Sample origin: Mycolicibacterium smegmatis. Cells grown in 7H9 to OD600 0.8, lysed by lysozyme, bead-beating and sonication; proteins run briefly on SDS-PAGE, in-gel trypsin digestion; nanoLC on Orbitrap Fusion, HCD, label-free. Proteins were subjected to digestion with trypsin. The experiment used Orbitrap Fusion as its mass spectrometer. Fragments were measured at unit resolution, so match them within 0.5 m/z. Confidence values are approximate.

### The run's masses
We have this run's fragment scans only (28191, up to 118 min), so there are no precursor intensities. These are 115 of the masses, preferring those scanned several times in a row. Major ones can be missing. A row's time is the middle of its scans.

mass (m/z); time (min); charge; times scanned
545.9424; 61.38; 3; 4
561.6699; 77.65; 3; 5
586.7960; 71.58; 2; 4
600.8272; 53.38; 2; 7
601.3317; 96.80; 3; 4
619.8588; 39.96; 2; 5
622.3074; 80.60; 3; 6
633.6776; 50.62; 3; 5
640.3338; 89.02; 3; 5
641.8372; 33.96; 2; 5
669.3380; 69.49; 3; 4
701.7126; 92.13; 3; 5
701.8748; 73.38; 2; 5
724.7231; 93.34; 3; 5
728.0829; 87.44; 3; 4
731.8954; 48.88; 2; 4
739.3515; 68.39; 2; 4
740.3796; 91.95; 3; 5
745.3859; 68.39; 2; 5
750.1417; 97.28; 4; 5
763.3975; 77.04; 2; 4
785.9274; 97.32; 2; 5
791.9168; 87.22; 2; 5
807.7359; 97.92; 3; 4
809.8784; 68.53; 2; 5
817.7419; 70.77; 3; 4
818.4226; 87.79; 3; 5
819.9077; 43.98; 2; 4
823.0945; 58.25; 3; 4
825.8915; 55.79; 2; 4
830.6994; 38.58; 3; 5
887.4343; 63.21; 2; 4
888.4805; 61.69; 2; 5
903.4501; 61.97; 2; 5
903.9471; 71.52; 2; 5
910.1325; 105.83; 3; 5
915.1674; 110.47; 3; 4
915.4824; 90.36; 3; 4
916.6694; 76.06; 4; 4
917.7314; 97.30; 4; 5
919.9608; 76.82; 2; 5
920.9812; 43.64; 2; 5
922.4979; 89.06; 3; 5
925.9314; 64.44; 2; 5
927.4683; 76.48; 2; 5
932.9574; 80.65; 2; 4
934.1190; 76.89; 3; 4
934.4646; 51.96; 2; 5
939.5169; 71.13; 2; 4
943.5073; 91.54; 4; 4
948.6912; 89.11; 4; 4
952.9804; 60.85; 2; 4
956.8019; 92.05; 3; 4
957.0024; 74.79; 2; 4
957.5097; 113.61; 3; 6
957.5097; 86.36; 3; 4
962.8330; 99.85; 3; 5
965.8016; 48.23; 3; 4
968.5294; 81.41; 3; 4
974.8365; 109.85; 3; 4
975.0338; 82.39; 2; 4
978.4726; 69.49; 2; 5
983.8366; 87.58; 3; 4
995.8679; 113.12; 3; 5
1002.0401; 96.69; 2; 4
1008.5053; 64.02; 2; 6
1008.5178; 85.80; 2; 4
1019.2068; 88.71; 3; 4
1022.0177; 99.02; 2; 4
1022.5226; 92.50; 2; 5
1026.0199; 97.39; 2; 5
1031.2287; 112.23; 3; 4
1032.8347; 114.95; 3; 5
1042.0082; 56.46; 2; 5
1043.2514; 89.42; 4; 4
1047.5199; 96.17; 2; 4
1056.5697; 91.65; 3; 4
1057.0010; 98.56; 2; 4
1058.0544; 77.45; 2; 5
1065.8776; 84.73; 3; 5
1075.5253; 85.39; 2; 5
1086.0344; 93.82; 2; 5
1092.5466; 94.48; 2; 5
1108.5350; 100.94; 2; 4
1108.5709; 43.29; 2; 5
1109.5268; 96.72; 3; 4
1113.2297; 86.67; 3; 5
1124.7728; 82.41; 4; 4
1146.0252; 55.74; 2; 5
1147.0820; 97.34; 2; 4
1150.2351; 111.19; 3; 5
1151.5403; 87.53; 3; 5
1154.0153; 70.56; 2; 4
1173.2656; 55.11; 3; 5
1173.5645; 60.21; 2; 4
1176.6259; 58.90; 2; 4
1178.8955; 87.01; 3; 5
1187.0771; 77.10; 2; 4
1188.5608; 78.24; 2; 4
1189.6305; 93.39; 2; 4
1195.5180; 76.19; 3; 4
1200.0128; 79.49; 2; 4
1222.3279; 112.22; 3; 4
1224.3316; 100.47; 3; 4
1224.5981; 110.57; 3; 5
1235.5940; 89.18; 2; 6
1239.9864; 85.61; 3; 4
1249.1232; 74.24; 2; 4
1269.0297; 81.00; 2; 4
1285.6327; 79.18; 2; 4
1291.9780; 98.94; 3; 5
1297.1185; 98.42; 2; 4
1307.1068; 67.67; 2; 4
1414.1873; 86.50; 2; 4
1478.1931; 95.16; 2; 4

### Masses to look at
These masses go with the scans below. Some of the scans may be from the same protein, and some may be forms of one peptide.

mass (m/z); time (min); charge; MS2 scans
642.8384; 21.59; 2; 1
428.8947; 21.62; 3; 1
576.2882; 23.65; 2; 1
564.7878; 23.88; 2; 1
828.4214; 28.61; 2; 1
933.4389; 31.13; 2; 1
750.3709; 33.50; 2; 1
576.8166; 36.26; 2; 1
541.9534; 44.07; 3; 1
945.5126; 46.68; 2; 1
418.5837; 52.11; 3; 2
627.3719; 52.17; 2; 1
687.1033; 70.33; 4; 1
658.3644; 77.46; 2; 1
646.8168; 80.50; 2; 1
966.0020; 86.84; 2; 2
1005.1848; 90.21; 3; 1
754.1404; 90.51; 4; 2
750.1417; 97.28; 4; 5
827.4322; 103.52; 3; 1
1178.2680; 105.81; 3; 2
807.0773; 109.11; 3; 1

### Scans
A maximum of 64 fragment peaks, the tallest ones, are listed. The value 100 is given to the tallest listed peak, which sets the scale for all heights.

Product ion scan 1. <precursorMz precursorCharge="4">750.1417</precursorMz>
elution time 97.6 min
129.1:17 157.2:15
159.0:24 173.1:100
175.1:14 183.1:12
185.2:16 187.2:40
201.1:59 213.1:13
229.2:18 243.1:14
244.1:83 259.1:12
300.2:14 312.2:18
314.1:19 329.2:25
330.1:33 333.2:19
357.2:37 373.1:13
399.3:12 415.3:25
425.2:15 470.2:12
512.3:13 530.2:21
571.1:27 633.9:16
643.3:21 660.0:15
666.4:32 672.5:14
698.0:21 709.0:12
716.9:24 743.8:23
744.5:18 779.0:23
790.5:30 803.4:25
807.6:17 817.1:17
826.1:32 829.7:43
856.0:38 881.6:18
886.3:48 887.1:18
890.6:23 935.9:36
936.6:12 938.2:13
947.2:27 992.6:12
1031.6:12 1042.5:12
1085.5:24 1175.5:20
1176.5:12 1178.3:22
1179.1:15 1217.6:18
Plausible peptides:
#1 TVEEAIGEADIVITATGNKDIITLDHMK - very likely
Peaks accounted for: 129.1 y(1)-H2O, 173.1 a(2), 183.1 b(2)-H2O, 201.1 b(2), 312.2 b(3)-H2O, 330.1 b(3), 415.3 y(3), 512.3 b(5)-H2O or y(4)-H2O, 530.2 y(4) or b(5), 643.3 y(5) or b(6), 779.0 y(14)²⁺, 807.6 b(16)²⁺, 829.7 y(15)²⁺, 886.3 y(16)²⁺, 935.9 y(17)²⁺, 1085.5 y(9), 1178.3 y(22)²⁺ or b(23)²⁺

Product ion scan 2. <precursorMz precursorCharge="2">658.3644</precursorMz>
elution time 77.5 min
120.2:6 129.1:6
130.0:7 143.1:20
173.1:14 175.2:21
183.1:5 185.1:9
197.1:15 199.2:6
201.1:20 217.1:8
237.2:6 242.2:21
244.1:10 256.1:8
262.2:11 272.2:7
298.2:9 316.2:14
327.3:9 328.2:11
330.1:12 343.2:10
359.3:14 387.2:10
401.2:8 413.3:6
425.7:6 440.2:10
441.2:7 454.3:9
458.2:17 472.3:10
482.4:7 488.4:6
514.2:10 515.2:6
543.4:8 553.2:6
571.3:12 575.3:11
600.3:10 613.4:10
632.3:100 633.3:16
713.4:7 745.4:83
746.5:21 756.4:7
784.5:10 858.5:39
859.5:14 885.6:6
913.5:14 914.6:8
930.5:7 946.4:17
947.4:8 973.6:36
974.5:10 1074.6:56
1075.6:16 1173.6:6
Plausible peptides:
#1 AAVTDILGSELAR - near certain
Peaks accounted for: 143.1 b(2), 175.2 y(1), 242.2 b(3), 343.2 b(4), 359.3 y(3), 440.2 b(5)-H2O, 458.2 b(5), 488.4 y(4), 543.4 a(6), 553.2 b(6)-H2O, 571.3 b(6), 575.3 y(5), 632.3 y(6), 633.3 y(6)+i, 713.4 a(8), 745.4 y(7), 746.5 y(7)+i, 858.5 y(8), 859.5 y(8)+i, 973.6 y(9), 974.5 y(9)+i, 1074.6 y(10), 1075.6 y(10)+i, 1173.6 y(11)

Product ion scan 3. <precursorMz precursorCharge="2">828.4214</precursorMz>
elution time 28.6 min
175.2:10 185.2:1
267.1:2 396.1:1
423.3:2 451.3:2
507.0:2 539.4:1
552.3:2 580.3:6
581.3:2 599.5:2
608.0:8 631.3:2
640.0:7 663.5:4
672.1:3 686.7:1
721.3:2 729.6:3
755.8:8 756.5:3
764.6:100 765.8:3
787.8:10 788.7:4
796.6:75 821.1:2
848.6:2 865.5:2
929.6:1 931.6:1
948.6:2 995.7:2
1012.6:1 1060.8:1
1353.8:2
Plausible peptides:
#1 LAEHEM(+15.99)PGLM(+15.99)ALRR - very likely
Peaks accounted for: 175.2 y(1), 423.3 a(4), 451.3 b(4), 552.3 a(5), 580.3 b(5), 581.3 b(5)+i, 672.1 y(11)²⁺

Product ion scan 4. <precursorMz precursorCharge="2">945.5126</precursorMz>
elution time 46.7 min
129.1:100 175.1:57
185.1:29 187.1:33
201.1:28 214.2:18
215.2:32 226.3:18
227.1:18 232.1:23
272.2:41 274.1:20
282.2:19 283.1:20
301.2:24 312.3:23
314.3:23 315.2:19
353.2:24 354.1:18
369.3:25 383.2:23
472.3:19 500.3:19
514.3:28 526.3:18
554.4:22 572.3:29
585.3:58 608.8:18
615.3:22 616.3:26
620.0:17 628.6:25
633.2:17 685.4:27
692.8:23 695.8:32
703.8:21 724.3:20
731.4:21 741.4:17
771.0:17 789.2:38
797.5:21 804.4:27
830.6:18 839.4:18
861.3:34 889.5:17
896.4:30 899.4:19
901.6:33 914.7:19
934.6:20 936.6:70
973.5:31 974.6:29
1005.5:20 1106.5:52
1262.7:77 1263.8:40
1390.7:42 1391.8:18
Plausible peptides:
#1 IAESVKGVTEETTTGVLR - near certain
Peaks accounted for: 175.1 y(1), 185.1 b(2), 314.3 b(3), 369.3 y(3)-H2O, 383.2 b(4)-H2O, 472.3 a(5), 500.3 b(5), 572.3 b(11)²⁺, 685.4 b(7), 695.8 y(13)²⁺, 789.2 y(15)²⁺, 936.6 p-H2O²⁺, 1005.5 y(9), 1106.5 y(10), 1262.7 y(12), 1263.8 y(12)+i, 1390.7 y(13), 1391.8 y(13)+i

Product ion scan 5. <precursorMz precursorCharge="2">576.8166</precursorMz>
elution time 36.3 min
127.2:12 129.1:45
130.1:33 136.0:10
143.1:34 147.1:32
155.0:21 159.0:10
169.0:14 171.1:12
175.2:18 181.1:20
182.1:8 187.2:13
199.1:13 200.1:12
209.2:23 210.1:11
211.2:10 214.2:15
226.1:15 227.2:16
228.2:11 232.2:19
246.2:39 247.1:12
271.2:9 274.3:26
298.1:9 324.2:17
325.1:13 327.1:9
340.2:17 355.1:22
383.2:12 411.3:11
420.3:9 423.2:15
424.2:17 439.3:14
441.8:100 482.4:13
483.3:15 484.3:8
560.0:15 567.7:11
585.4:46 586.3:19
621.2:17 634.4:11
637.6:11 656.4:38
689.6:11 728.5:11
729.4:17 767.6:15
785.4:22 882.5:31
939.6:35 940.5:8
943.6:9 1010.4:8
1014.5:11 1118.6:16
Plausible peptides:
#1 AAAGPEAPELVK - near certain
Peaks accounted for: 129.1 y(1)-H2O, 143.1 b(2), 147.1 y(1), 214.2 b(3), 246.2 y(2), 271.2 b(4), 340.2 a(5), 441.8 y(8)²⁺, 567.7 p-H2O²⁺, 585.4 y(5), 586.3 y(5)+i, 656.4 y(6), 785.4 y(7), 882.5 y(8), 939.6 y(9), 940.5 y(9)+i, 1010.4 y(10)

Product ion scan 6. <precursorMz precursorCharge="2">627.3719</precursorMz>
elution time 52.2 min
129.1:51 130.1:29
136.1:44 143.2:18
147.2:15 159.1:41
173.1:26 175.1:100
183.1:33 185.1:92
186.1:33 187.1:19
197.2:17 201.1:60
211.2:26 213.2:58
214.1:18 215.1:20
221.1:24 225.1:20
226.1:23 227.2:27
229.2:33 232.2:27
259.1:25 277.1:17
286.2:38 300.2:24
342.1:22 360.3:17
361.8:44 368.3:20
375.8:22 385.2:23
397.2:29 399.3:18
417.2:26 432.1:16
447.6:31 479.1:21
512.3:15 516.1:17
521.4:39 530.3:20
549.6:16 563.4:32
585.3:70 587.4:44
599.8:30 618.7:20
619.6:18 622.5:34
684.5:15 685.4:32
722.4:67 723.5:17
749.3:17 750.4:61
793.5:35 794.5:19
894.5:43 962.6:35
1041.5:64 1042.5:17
Plausible peptides:
#1 LVFTAHSIPLR - near certain
Peaks accounted for: 175.1 y(1), 185.1 a(2), 213.2 b(2), 342.1 b(3)-H2O, 360.3 b(3), 361.8 y(6)²⁺, 368.3 y(3)-NH3, 385.2 y(3), 397.2 y(7)²⁺, 521.4 y(9)²⁺, 585.3 y(5), 722.4 y(6), 723.5 y(6)+i, 793.5 y(7), 794.5 y(7)+i, 894.5 y(8), 1041.5 y(9), 1042.5 y(9)+i

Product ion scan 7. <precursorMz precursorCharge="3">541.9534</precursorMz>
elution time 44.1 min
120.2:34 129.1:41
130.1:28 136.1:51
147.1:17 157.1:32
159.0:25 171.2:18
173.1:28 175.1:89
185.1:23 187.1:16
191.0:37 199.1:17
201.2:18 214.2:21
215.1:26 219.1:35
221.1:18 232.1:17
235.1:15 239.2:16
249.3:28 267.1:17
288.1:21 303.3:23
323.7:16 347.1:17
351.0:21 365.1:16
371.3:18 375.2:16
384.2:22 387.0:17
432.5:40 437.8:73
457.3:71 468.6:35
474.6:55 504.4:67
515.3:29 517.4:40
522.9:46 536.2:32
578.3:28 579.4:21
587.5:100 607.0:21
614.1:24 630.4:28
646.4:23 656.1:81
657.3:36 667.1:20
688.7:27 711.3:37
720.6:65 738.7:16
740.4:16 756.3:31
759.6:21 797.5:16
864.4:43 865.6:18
Plausible peptides:
#1 LAEHEMPGLMALRR - near certain
Peaks accounted for: 157.1 a(2) or y(1)-H2O, 175.1 y(1), 185.1 b(2), 323.7 y(5)²⁺, 437.8 y(11)³⁺, 457.3 y(8)²⁺, 504.4 y(13)³⁺, 515.3 y(4), 522.9 y(9)²⁺, 536.2 p-H2O³⁺, 587.5 y(10)²⁺, 646.4 y(5), 656.1 y(11)²⁺, 711.3 b(6), 720.6 y(12)²⁺, 756.3 y(13)²⁺, 759.6 y(6)

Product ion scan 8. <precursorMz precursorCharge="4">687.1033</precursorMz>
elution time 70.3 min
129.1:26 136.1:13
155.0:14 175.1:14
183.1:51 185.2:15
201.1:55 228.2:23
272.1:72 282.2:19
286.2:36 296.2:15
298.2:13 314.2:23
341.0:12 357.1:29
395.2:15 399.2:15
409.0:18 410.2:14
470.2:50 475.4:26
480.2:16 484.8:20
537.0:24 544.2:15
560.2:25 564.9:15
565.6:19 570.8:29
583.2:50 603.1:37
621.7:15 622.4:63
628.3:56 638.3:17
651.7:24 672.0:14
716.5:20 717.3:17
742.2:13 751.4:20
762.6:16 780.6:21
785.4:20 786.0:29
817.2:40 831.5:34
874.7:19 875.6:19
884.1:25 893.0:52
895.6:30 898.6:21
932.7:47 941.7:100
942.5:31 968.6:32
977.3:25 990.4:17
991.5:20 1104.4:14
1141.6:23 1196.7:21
Plausible peptides:
#1 LGDLALPIAPGTGSGTGAEVHDLQHYR - near certain
Peaks accounted for: 136.1 Y immonium, 175.1 y(1), 286.2 b(3), 399.2 b(4), 470.2 b(5), 475.4 y(3), 484.8 y(7)²⁺, 583.2 b(6), 603.1 y(4), 628.3 y(18)³⁺, 716.5 y(5), 742.2 y(13)²⁺, 785.4 y(14)²⁺, 831.5 y(6), 893.0 y(17)²⁺, 941.7 y(18)²⁺, 968.6 y(7), 977.3 y(19)²⁺, 1196.7 y(9)

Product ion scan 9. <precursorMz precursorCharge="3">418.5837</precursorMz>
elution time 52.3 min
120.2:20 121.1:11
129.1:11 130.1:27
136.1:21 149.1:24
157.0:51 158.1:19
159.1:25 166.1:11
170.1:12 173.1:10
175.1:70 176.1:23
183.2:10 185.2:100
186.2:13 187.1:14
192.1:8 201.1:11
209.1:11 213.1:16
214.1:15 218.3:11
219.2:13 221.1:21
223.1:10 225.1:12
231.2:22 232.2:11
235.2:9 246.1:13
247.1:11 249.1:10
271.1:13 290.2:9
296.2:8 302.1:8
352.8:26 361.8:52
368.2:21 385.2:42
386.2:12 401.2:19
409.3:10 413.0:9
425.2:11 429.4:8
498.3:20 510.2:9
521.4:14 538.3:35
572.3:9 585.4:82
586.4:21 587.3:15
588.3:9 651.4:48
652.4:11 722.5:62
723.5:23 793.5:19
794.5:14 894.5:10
The same neutral mass as scan 6, at another charge and at about the same time. The peaks in common include that scan's y(1), y(3), y(5), y(6), y(6)²⁺, y(7), y(8) and y(9)²⁺.
Plausible peptides:
#1 LVFTAHSIPLR - near certain
Peaks accounted for: 120.2 F immonium, 157.0 y(1)-H2O, 175.1 y(1), 185.2 a(2), 213.1 b(2), 361.8 y(6)²⁺, 368.2 y(3)-NH3, 385.2 y(3), 386.2 y(3)+i, 498.3 y(4), 521.4 y(9)²⁺, 585.4 y(5), 586.4 y(5)+i, 722.5 y(6), 723.5 y(6)+i, 793.5 y(7), 894.5 y(8)

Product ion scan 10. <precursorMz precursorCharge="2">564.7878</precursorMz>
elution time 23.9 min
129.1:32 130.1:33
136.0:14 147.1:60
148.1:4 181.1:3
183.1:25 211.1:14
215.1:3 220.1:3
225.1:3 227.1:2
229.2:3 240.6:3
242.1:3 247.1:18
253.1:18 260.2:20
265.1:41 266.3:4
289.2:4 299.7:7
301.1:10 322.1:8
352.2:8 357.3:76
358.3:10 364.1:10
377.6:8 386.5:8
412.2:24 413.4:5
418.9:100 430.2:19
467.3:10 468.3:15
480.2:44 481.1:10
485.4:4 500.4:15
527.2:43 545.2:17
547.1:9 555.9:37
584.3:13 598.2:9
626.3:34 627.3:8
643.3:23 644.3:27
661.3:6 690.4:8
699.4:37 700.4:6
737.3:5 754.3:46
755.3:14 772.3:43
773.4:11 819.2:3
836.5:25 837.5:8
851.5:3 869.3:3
Plausible peptides:
#1 EYHDVQPLK - near certain
Peaks accounted for: 129.1 y(1)-H2O, 130.1 y(1)-NH3, 136.0 Y immonium, 147.1 y(1), 242.1 y(2)-H2O, 260.2 y(2), 265.1 a(2), 357.3 y(3), 358.3 y(3)+i, 412.2 b(3)-H2O, 413.4 b(3)-H2O+i, 418.9 y(7)²⁺, 430.2 b(3), 467.3 y(4)-H2O, 468.3 y(4)-NH3, 485.4 y(4), 500.4 y(8)²⁺, 527.2 b(4)-H2O, 545.2 b(4), 555.9 p-H2O²⁺, 584.3 y(5), 626.3 b(5)-H2O, 627.3 b(5)-H2O+i, 644.3 b(5), 699.4 y(6), 700.4 y(6)+i, 754.3 b(6)-H2O, 772.3 b(6), 773.4 b(6)+i, 836.5 y(7), 837.5 y(7)+i, 851.5 b(7)-H2O, 869.3 b(7)

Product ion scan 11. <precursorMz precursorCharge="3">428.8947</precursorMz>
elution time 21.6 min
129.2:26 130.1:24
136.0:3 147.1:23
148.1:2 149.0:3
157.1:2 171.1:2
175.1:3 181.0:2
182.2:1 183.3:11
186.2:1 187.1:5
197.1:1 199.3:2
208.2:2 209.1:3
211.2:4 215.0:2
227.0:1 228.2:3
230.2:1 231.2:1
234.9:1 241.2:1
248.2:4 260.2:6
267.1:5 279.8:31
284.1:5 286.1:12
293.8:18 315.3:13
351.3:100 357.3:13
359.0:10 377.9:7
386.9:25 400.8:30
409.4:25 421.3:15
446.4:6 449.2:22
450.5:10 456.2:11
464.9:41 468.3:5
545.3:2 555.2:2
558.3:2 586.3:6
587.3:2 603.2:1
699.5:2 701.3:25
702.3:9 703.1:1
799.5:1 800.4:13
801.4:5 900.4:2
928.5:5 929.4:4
Relative to scan 10, the neutral mass is about 156.10 Da heavier. Shared peaks include that scan's y(1), y(2), y(3) and y(6). Shifted by that mass: that scan's b(3) to 586.3 (b(4) here), b(4) to 701.3 (b(5) here), b(5) to 800.4 (b(6) here), b(6) to 928.5 (b(7) here).
Plausible peptides:
#1 REYHDVQPLK - near certain
Peaks accounted for: 129.2 a(1) or y(1)-H2O, 136.0 Y immonium, 147.1 y(1), 260.2 y(2), 279.8 y(7)³⁺, 286.1 b(2), 293.8 b(4)²⁺, 351.3 b(5)²⁺, 357.3 y(3), 400.8 b(6)²⁺, 421.3 a(3), 449.2 b(3), 464.9 b(7)²⁺, 468.3 y(4)-NH3, 558.3 a(4), 586.3 b(4), 587.3 b(4)+i, 699.5 y(6), 701.3 b(5), 702.3 b(5)+i, 800.4 b(6), 801.4 b(6)+i, 928.5 b(7)

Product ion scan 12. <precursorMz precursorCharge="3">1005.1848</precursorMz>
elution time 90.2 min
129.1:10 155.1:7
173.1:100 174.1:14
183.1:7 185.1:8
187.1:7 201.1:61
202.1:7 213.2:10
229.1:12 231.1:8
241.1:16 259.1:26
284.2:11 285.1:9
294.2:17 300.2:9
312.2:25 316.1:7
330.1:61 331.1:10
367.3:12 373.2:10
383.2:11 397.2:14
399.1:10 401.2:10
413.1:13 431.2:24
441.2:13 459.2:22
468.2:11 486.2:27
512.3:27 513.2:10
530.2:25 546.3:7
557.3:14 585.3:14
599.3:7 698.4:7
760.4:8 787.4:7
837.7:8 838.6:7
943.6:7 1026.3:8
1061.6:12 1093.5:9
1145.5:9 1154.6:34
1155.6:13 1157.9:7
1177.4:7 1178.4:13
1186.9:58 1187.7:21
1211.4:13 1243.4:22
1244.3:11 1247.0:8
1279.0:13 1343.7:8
Compared with scan 1, this peptide measures about 15.99 Da heavier. Recurring here: that scan's b(2) and b(3). Moved by the same mass, divided by the ion's charge: scan 1's y(3) to 431.2, y(15)²⁺ to 837.7, y(17)²⁺ to 943.6.
Plausible peptides:
#1 TVEEAIGEADIVITATGNKDIITLDHM(+15.99)K - near certain
Peaks accounted for: 129.1 y(1)-H2O, 173.1 a(2), 183.1 b(2)-H2O, 201.1 b(2), 294.2 y(2), 312.2 b(3)-H2O, 330.1 b(3), 413.1 y(3)-H2O, 431.2 y(3), 441.2 b(4)-H2O, 459.2 b(4), 512.3 b(5)-H2O, 513.2 b(5)-H2O+i, 530.2 b(5), 546.3 y(4), 760.4 y(6), 837.7 y(15)²⁺, 943.6 y(17)²⁺, 1093.5 y(20)²⁺, 1157.9 y(21)²⁺, 1178.4 b(23)²⁺, 1343.7 y(11)

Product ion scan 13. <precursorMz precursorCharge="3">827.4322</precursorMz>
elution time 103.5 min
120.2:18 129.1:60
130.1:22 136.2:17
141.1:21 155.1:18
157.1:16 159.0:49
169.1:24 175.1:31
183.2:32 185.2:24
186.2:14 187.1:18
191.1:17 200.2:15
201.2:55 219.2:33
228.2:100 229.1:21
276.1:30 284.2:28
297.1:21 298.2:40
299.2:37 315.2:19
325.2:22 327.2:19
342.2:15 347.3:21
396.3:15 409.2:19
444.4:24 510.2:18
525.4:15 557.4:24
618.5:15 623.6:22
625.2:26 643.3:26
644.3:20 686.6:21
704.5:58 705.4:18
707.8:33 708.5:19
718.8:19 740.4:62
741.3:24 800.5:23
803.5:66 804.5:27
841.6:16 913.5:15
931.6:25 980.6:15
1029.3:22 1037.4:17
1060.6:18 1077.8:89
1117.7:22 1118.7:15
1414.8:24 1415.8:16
Plausible peptides:
#1 AGVVPPAEDDDPAEWKVFLGVLR - near certain
Peaks accounted for: 120.2 F immonium, 129.1 b(2), 157.1 y(1)-H2O, 159.0 W immonium, 175.1 y(1), 200.2 a(3), 228.2 b(3), 327.2 b(4), 396.3 a(5), 444.4 y(4), 557.4 y(5), 704.5 y(6), 705.4 y(6)+i, 707.8 y(12)²⁺, 718.8 y(19)³⁺, 803.5 y(7), 804.5 y(7)+i, 913.5 y(8)-H2O, 931.6 y(8), 980.6 y(17)²⁺, 1029.3 y(18)²⁺, 1077.8 y(19)²⁺, 1117.7 y(9), 1118.7 y(9)+i, 1414.8 y(12), 1415.8 y(12)+i

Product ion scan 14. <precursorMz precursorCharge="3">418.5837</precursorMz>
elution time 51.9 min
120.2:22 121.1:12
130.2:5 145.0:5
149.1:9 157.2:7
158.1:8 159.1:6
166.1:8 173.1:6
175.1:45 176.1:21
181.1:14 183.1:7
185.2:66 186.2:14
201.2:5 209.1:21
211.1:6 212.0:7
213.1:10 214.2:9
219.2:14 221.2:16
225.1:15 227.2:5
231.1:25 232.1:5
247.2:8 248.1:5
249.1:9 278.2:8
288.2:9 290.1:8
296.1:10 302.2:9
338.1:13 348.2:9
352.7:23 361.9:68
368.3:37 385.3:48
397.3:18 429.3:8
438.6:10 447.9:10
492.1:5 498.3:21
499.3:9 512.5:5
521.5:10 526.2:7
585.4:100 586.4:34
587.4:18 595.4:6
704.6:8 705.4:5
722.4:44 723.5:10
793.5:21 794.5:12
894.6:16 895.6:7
Same precursor as scan 9 and at about the same time. Recurring here: scan 9's y(3), y(4), y(5), y(6), y(6)²⁺, y(7), y(8) and y(9)²⁺.
Plausible peptides:
#1 LVFTAHSIPLR - near certain
Peaks accounted for: 120.2 F immonium, 157.2 y(1)-H2O, 158.1 y(1)-NH3, 175.1 y(1), 185.2 a(2), 213.1 b(2), 288.2 y(2), 348.2 y(9)³⁺, 352.7 y(6)-H2O²⁺, 361.9 y(6)²⁺, 368.3 y(3)-NH3, 385.3 y(3), 397.3 y(7)²⁺, 447.9 y(8)²⁺, 498.3 y(4), 499.3 y(4)+i, 512.5 y(9)-H2O²⁺, 521.5 y(9)²⁺, 585.4 y(5), 586.4 y(5)+i, 722.4 y(6), 723.5 y(6)+i, 793.5 y(7), 794.5 y(7)+i, 894.6 y(8), 895.6 y(8)+i

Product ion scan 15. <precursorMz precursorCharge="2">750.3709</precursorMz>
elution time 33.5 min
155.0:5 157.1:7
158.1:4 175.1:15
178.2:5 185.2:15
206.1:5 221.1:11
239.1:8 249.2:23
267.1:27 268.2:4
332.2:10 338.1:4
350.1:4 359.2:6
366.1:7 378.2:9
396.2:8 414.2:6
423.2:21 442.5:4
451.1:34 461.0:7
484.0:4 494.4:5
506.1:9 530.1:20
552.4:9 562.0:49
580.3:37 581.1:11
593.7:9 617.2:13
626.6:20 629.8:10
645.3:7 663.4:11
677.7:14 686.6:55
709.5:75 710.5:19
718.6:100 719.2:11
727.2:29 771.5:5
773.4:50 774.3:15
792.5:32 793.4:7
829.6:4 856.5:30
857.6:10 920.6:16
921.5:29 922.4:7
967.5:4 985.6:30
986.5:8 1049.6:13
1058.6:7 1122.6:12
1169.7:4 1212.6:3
Against scan 3, the neutral mass is about 156.10 Da lighter. Shared peaks include that scan's b(4), b(5) and y(1). Moved by the same mass, divided by the ion's charge: scan 3's y(11)²⁺ to 593.7 (y(10)²⁺ here).
Plausible peptides:
#1 LAEHEM(+15.99)PGLM(+15.99)ALR - near certain
Peaks accounted for: 175.1 y(1), 185.2 b(2), 359.2 y(3), 423.2 a(4), 451.1 b(4), 461.0 y(8)²⁺, 506.1 y(4), 552.4 a(5), 580.3 b(5), 581.1 b(5)+i, 593.7 y(10)²⁺, 663.4 b(12)²⁺, 727.2 b(6), 773.4 y(7), 774.3 y(7)+i, 920.6 y(8), 1049.6 y(9), 1169.7 y(10)-NH3, 1212.6 b(11)

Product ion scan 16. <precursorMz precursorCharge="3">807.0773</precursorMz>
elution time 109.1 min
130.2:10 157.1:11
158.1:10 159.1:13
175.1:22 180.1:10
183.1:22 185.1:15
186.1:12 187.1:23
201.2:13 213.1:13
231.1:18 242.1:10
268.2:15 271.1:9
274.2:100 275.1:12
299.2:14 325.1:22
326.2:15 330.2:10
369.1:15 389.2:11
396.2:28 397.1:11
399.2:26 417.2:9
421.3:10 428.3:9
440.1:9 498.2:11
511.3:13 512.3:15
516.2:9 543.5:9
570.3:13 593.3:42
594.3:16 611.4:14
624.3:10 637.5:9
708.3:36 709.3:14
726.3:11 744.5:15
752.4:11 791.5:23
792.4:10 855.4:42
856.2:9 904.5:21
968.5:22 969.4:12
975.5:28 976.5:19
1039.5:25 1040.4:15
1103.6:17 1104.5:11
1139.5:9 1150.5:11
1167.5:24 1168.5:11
Plausible peptides:
#1 VSVTEIDPINALQALM(+15.99)DGFDVR - near certain
Peaks accounted for: 157.1 y(1)-H2O, 159.1 a(2), 175.1 y(1), 187.1 b(2), 274.2 y(2), 389.2 y(3), 428.3 y(7)²⁺, 498.2 b(5)-H2O, 516.2 b(5), 570.3 b(11)²⁺, 593.3 y(5), 594.3 y(5)+i, 611.4 b(6)-H2O, 708.3 y(6), 709.3 y(6)+i, 726.3 b(14)²⁺ or b(7)-H2O, 744.5 b(7), 855.4 y(7), 856.2 y(7)+i, 968.5 y(8), 969.4 y(8)+i, 1039.5 y(9), 1040.4 y(9)+i, 1139.5 b(11), 1150.5 y(10)-NH3, 1167.5 y(10), 1168.5 y(10)+i

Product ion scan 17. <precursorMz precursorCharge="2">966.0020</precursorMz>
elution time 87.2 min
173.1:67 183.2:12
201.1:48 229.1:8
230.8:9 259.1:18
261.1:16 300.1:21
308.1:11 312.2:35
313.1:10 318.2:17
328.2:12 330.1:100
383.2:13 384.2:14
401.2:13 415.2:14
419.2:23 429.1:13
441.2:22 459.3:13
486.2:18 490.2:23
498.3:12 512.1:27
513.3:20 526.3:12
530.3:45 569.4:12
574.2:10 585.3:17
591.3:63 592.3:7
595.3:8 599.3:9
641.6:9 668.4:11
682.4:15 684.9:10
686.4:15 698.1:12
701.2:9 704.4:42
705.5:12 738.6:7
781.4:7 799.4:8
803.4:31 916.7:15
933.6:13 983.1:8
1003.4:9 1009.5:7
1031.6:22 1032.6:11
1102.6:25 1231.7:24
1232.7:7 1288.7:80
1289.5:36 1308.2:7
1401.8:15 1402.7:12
Compared with scan 12, the neutral mass is about 1082.54 Da lighter. The peaks in common include that scan's b(2), b(3) and b(5). Moved by the same mass: scan 12's y(11) to 261.1 (y(2) here).
Plausible peptides:
#1 TVEEAIGEADIVITATGNK - near certain
Peaks accounted for: 173.1 a(2), 183.2 b(2)-H2O, 201.1 b(2), 261.1 y(2), 300.1 y(3)-H2O, 312.2 b(3)-H2O, 318.2 y(3), 330.1 b(3), 401.2 y(4)-H2O, 419.2 y(4), 441.2 b(4)-H2O, 490.2 y(5), 512.1 b(5)-H2O, 530.3 b(5), 574.2 y(6)-NH3, 591.3 y(6), 592.3 y(6)+i, 682.4 b(7)-H2O, 686.4 y(7)-H2O, 704.4 y(7), 705.5 y(7)+i, 803.4 y(8), 916.7 y(9), 1031.6 y(10), 1032.6 y(10)+i, 1102.6 y(11), 1231.7 y(12), 1232.7 y(12)+i, 1288.7 y(13), 1289.5 y(13)+i, 1401.8 y(14), 1402.7 y(14)+i

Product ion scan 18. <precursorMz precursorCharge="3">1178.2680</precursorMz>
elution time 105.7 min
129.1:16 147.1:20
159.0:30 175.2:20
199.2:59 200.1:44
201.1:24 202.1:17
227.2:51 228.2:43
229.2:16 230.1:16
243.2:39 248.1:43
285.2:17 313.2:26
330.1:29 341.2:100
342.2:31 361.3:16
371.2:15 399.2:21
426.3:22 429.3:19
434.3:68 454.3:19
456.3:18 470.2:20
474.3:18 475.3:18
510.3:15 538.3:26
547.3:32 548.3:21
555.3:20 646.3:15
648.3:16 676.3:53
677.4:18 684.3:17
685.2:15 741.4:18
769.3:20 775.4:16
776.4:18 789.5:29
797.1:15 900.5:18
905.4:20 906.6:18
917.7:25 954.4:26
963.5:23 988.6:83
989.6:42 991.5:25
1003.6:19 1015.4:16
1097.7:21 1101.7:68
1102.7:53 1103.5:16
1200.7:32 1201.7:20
Plausible peptides:
#1 LLNLGNATGHPSFVM(+15.99)SNSFSNQVIAQIELWTK - near certain
Peaks accounted for: 129.1 y(1)-H2O, 147.1 y(1), 159.0 W immonium, 199.2 a(2), 227.2 b(2), 230.1 y(2)-H2O, 248.1 y(2), 313.2 a(3) or b(6)²⁺, 341.2 b(3), 426.3 a(4), 434.3 y(3), 454.3 b(4), 547.3 y(4), 676.3 y(5), 677.4 y(5)+i, 789.5 y(6), 900.5 y(7)-NH3, 917.7 y(7), 988.6 y(8), 989.6 y(8)+i, 991.5 b(10), 1101.7 y(9), 1102.7 y(9)+i, 1200.7 y(10), 1201.7 y(10)+i

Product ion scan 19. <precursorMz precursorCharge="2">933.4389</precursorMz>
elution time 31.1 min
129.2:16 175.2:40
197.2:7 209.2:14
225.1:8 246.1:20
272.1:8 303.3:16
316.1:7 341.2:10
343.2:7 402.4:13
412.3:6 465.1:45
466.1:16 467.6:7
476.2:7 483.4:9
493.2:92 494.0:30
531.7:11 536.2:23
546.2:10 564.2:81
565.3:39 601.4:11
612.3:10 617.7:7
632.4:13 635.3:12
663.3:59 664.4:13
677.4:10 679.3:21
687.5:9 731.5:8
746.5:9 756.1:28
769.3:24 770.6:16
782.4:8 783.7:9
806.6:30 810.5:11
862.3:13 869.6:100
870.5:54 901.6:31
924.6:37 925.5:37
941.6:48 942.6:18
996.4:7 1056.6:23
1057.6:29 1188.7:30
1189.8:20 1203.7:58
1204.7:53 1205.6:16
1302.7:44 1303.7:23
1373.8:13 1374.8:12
Plausible peptides:
#1 (-17.03)-QEDHAVFDATHTEVKR - near certain
Peaks accounted for: 175.2 y(1), 303.3 y(2), 402.4 y(3), 476.2 b(4)-NH3, 493.2 b(4), 494.0 b(4)+i, 536.2 a(5), 546.2 b(5)-H2O, 564.2 b(5), 565.3 b(5)+i, 617.7 b(11)²⁺, 632.4 y(5), 635.3 a(6), 663.3 b(6), 664.4 b(6)+i, 687.5 y(12)²⁺, 756.1 y(13)²⁺, 782.4 a(7), 810.5 b(7), 870.5 y(7), 924.6 p-H2O²⁺, 941.6 y(8), 942.6 y(8)+i, 996.4 b(9), 1056.6 y(9), 1203.7 y(10), 1204.7 y(10)+i, 1302.7 y(11), 1303.7 y(11)+i, 1373.8 y(12), 1374.8 y(12)+i

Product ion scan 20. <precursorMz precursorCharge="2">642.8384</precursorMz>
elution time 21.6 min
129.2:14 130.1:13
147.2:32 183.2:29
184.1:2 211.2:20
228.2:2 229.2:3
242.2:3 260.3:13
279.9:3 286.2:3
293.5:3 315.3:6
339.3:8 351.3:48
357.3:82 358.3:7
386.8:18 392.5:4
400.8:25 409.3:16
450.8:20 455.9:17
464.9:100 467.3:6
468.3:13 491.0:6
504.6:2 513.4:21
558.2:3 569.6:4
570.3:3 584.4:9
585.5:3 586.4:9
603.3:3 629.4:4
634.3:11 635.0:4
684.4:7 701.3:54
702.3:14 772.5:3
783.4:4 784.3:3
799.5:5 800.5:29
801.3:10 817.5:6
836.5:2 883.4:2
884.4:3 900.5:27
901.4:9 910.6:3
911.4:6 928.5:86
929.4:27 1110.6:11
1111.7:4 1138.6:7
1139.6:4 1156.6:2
Same neutral mass as scan 11, at another charge and at about the same time. Recurring here: that scan's b(5)²⁺, b(6), b(6)²⁺, b(7), b(7)²⁺, y(1), y(2) and y(3).
Plausible peptides:
#1 REYHDVQPLK - near certain
Peaks accounted for: 129.2 a(1) or y(1)-H2O, 147.2 y(1), 242.2 y(2)-H2O, 260.3 y(2), 286.2 b(2), 339.3 y(3)-H2O, 351.3 b(5)²⁺, 357.3 y(3), 358.3 y(3)+i, 400.8 b(6)²⁺, 464.9 b(7)²⁺, 467.3 y(4)-H2O, 468.3 y(4)-NH3, 513.4 b(8)²⁺, 584.4 y(5), 585.5 y(5)+i, 586.4 b(4), 684.4 b(5)-NH3, 701.3 b(5), 702.3 b(5)+i, 772.5 a(6), 783.4 b(6)-NH3, 784.3 b(6)-NH3+i, 800.5 b(6), 801.3 b(6)+i, 836.5 y(7), 900.5 a(7), 910.6 b(7)-H2O, 911.4 b(7)-NH3, 928.5 b(7), 929.4 b(7)+i, 1110.6 y(9)-H2O or a(9), 1138.6 b(9), 1139.6 b(9)+i

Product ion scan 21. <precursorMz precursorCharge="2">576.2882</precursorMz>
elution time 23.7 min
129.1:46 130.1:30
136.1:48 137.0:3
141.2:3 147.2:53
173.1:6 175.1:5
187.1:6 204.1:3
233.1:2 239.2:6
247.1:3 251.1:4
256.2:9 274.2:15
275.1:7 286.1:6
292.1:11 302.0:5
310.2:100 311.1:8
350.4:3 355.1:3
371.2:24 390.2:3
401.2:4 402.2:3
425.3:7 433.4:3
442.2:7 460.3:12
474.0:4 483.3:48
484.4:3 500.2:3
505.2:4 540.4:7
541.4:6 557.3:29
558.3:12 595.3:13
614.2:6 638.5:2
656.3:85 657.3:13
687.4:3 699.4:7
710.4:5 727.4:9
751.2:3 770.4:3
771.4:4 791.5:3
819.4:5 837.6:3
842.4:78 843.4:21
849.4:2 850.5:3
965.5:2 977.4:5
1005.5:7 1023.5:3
Plausible peptides:
#1 ADVRN(+0.98)GIDYK - near certain
Peaks accounted for: 129.1 y(1)-H2O, 136.1 Y immonium, 147.2 y(1), 187.1 b(2), 286.1 b(3), 292.1 y(2)-H2O, 310.2 y(2), 442.2 b(4), 483.3 y(8)²⁺, 557.3 b(5), 558.3 b(5)+i, 595.3 y(5), 614.2 b(6), 699.4 a(7), 727.4 b(7), 842.4 b(8), 843.4 b(8)+i, 849.4 y(7)-NH3, 965.5 y(8), 977.4 a(9), 1005.5 b(9)

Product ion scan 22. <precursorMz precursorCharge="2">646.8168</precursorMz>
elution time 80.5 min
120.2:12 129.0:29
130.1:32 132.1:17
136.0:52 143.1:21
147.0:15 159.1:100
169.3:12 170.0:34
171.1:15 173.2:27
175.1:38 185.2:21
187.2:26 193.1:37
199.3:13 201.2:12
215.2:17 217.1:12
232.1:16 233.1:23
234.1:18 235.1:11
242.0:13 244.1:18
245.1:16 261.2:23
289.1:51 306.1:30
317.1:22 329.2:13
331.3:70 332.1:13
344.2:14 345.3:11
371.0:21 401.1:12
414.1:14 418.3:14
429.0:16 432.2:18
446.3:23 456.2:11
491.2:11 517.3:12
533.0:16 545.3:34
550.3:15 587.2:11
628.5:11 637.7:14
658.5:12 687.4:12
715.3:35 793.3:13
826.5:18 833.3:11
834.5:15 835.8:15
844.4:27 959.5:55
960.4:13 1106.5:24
Plausible peptides:
#1 WFDEGLVDGVR - near certain
Peaks accounted for: 120.2 F immonium, 175.1 y(1), 306.1 a(2), 331.3 y(3), 446.3 y(4), 545.3 y(5), 550.3 a(4), 637.7 p-H2O²⁺, 658.5 y(6), 715.3 y(7), 826.5 y(8)-H2O, 844.4 y(8), 959.5 y(9), 960.4 y(9)+i, 1106.5 y(10)

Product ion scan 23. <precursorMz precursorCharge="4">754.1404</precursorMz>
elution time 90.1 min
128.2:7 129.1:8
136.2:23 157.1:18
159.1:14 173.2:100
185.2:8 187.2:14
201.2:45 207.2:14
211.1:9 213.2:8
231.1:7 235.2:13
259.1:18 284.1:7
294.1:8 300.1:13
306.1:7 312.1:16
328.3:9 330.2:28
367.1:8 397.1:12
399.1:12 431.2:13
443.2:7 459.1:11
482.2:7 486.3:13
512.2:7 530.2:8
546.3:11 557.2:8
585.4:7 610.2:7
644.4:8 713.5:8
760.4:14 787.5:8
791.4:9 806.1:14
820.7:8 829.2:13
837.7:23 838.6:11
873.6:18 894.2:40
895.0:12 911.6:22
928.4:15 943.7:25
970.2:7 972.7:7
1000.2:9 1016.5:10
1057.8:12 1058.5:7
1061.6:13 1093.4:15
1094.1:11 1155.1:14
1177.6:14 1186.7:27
Same neutral mass as scan 12, in a different charge state and at about the same time. The peaks in common include that scan's b(5), y(2), y(3), y(4), y(6), y(15)²⁺, y(17)²⁺ and y(20)²⁺.
Plausible peptides:
#1 TVEEAIGEADIVITATGNKDIITLDHM(+15.99)K - near certain
Peaks accounted for: 129.1 y(1)-H2O, 173.2 a(2), 201.2 b(2), 294.1 y(2), 312.1 b(3)-H2O, 330.2 b(3), 431.2 y(3), 459.1 b(4), 512.2 b(5)-H2O, 530.2 b(5), 546.3 y(4), 760.4 y(6), 791.4 y(22)³⁺, 837.7 y(15)²⁺, 873.6 y(7), 894.2 y(16)²⁺, 943.7 y(17)²⁺, 1000.2 y(18)²⁺, 1057.8 y(19)²⁺, 1093.4 y(20)²⁺

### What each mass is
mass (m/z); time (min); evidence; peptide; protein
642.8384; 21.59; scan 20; REYHDVQPLK; ahcY
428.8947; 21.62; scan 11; REYHDVQPLK; ahcY
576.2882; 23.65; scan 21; ADVRN(+0.98)GIDYK; ahcY
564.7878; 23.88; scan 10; EYHDVQPLK; ahcY
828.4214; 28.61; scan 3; LAEHEM(+15.99)PGLM(+15.99)ALRR; ahcY
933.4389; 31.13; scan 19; (-17.03)-QEDHAVFDATHTEVKR; Putative maltooligosyltrehalose synthase (A4ZHS7)
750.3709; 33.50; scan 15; LAEHEM(+15.99)PGLM(+15.99)ALR; ahcY
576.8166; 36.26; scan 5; AAAGPEAPELVK; cpfC
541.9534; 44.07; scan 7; LAEHEMPGLMALRR; ahcY
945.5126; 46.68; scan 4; IAESVKGVTEETTTGVLR; ahcY
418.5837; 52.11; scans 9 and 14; LVFTAHSIPLR; cpfC
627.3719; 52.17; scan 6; LVFTAHSIPLR; cpfC
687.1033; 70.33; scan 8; LGDLALPIAPGTGSGTGAEVHDLQHYR; Putative maltooligosyltrehalose synthase (A4ZHS7)
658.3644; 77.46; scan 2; AAVTDILGSELAR; Putative maltooligosyltrehalose synthase (A4ZHS7)
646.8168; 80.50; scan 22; WFDEGLVDGVR; Putative maltooligosyltrehalose synthase (A4ZHS7)
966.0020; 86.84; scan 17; TVEEAIGEADIVITATGNK; ahcY
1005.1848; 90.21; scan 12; TVEEAIGEADIVITATGNKDIITLDHM(+15.99)K; ahcY
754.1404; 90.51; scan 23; TVEEAIGEADIVITATGNKDIITLDHM(+15.99)K; ahcY
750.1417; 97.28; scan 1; TVEEAIGEADIVITATGNKDIITLDHMK; ahcY
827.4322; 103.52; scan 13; AGVVPPAEDDDPAEWKVFLGVLR; ahcY
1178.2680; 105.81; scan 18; LLNLGNATGHPSFVM(+15.99)SNSFSNQVIAQIELWTK; ahcY
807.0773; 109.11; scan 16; VSVTEIDPINALQALM(+15.99)DGFDVR; ahcY

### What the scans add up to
- Scans 1, 3, 4, 7, 10, 11, 12, 13, 15, 16, 17, 18, 20, 21 and 23: 11 peptides of Adenosylhomocysteinase (ahcY, A4ZHR8). These scans cover residues 6-15, 31-53, 164-186, 199-216, 292-341 and 397-428 of its 485 residues.
- Scans 2, 8, 19 and 22: 4 peptides of Putative maltooligosyltrehalose synthase (MSMEG3192, A4ZHS7). These scans cover residues 160-186, 211-237 and 325-337 of its 758 residues.
- Scans 5, 6, 9 and 14: 2 peptides of Coproporphyrin III ferrochelatase (cpfC, A0QX29). These scans cover residues 130-141 and 176-186 of its 340 residues.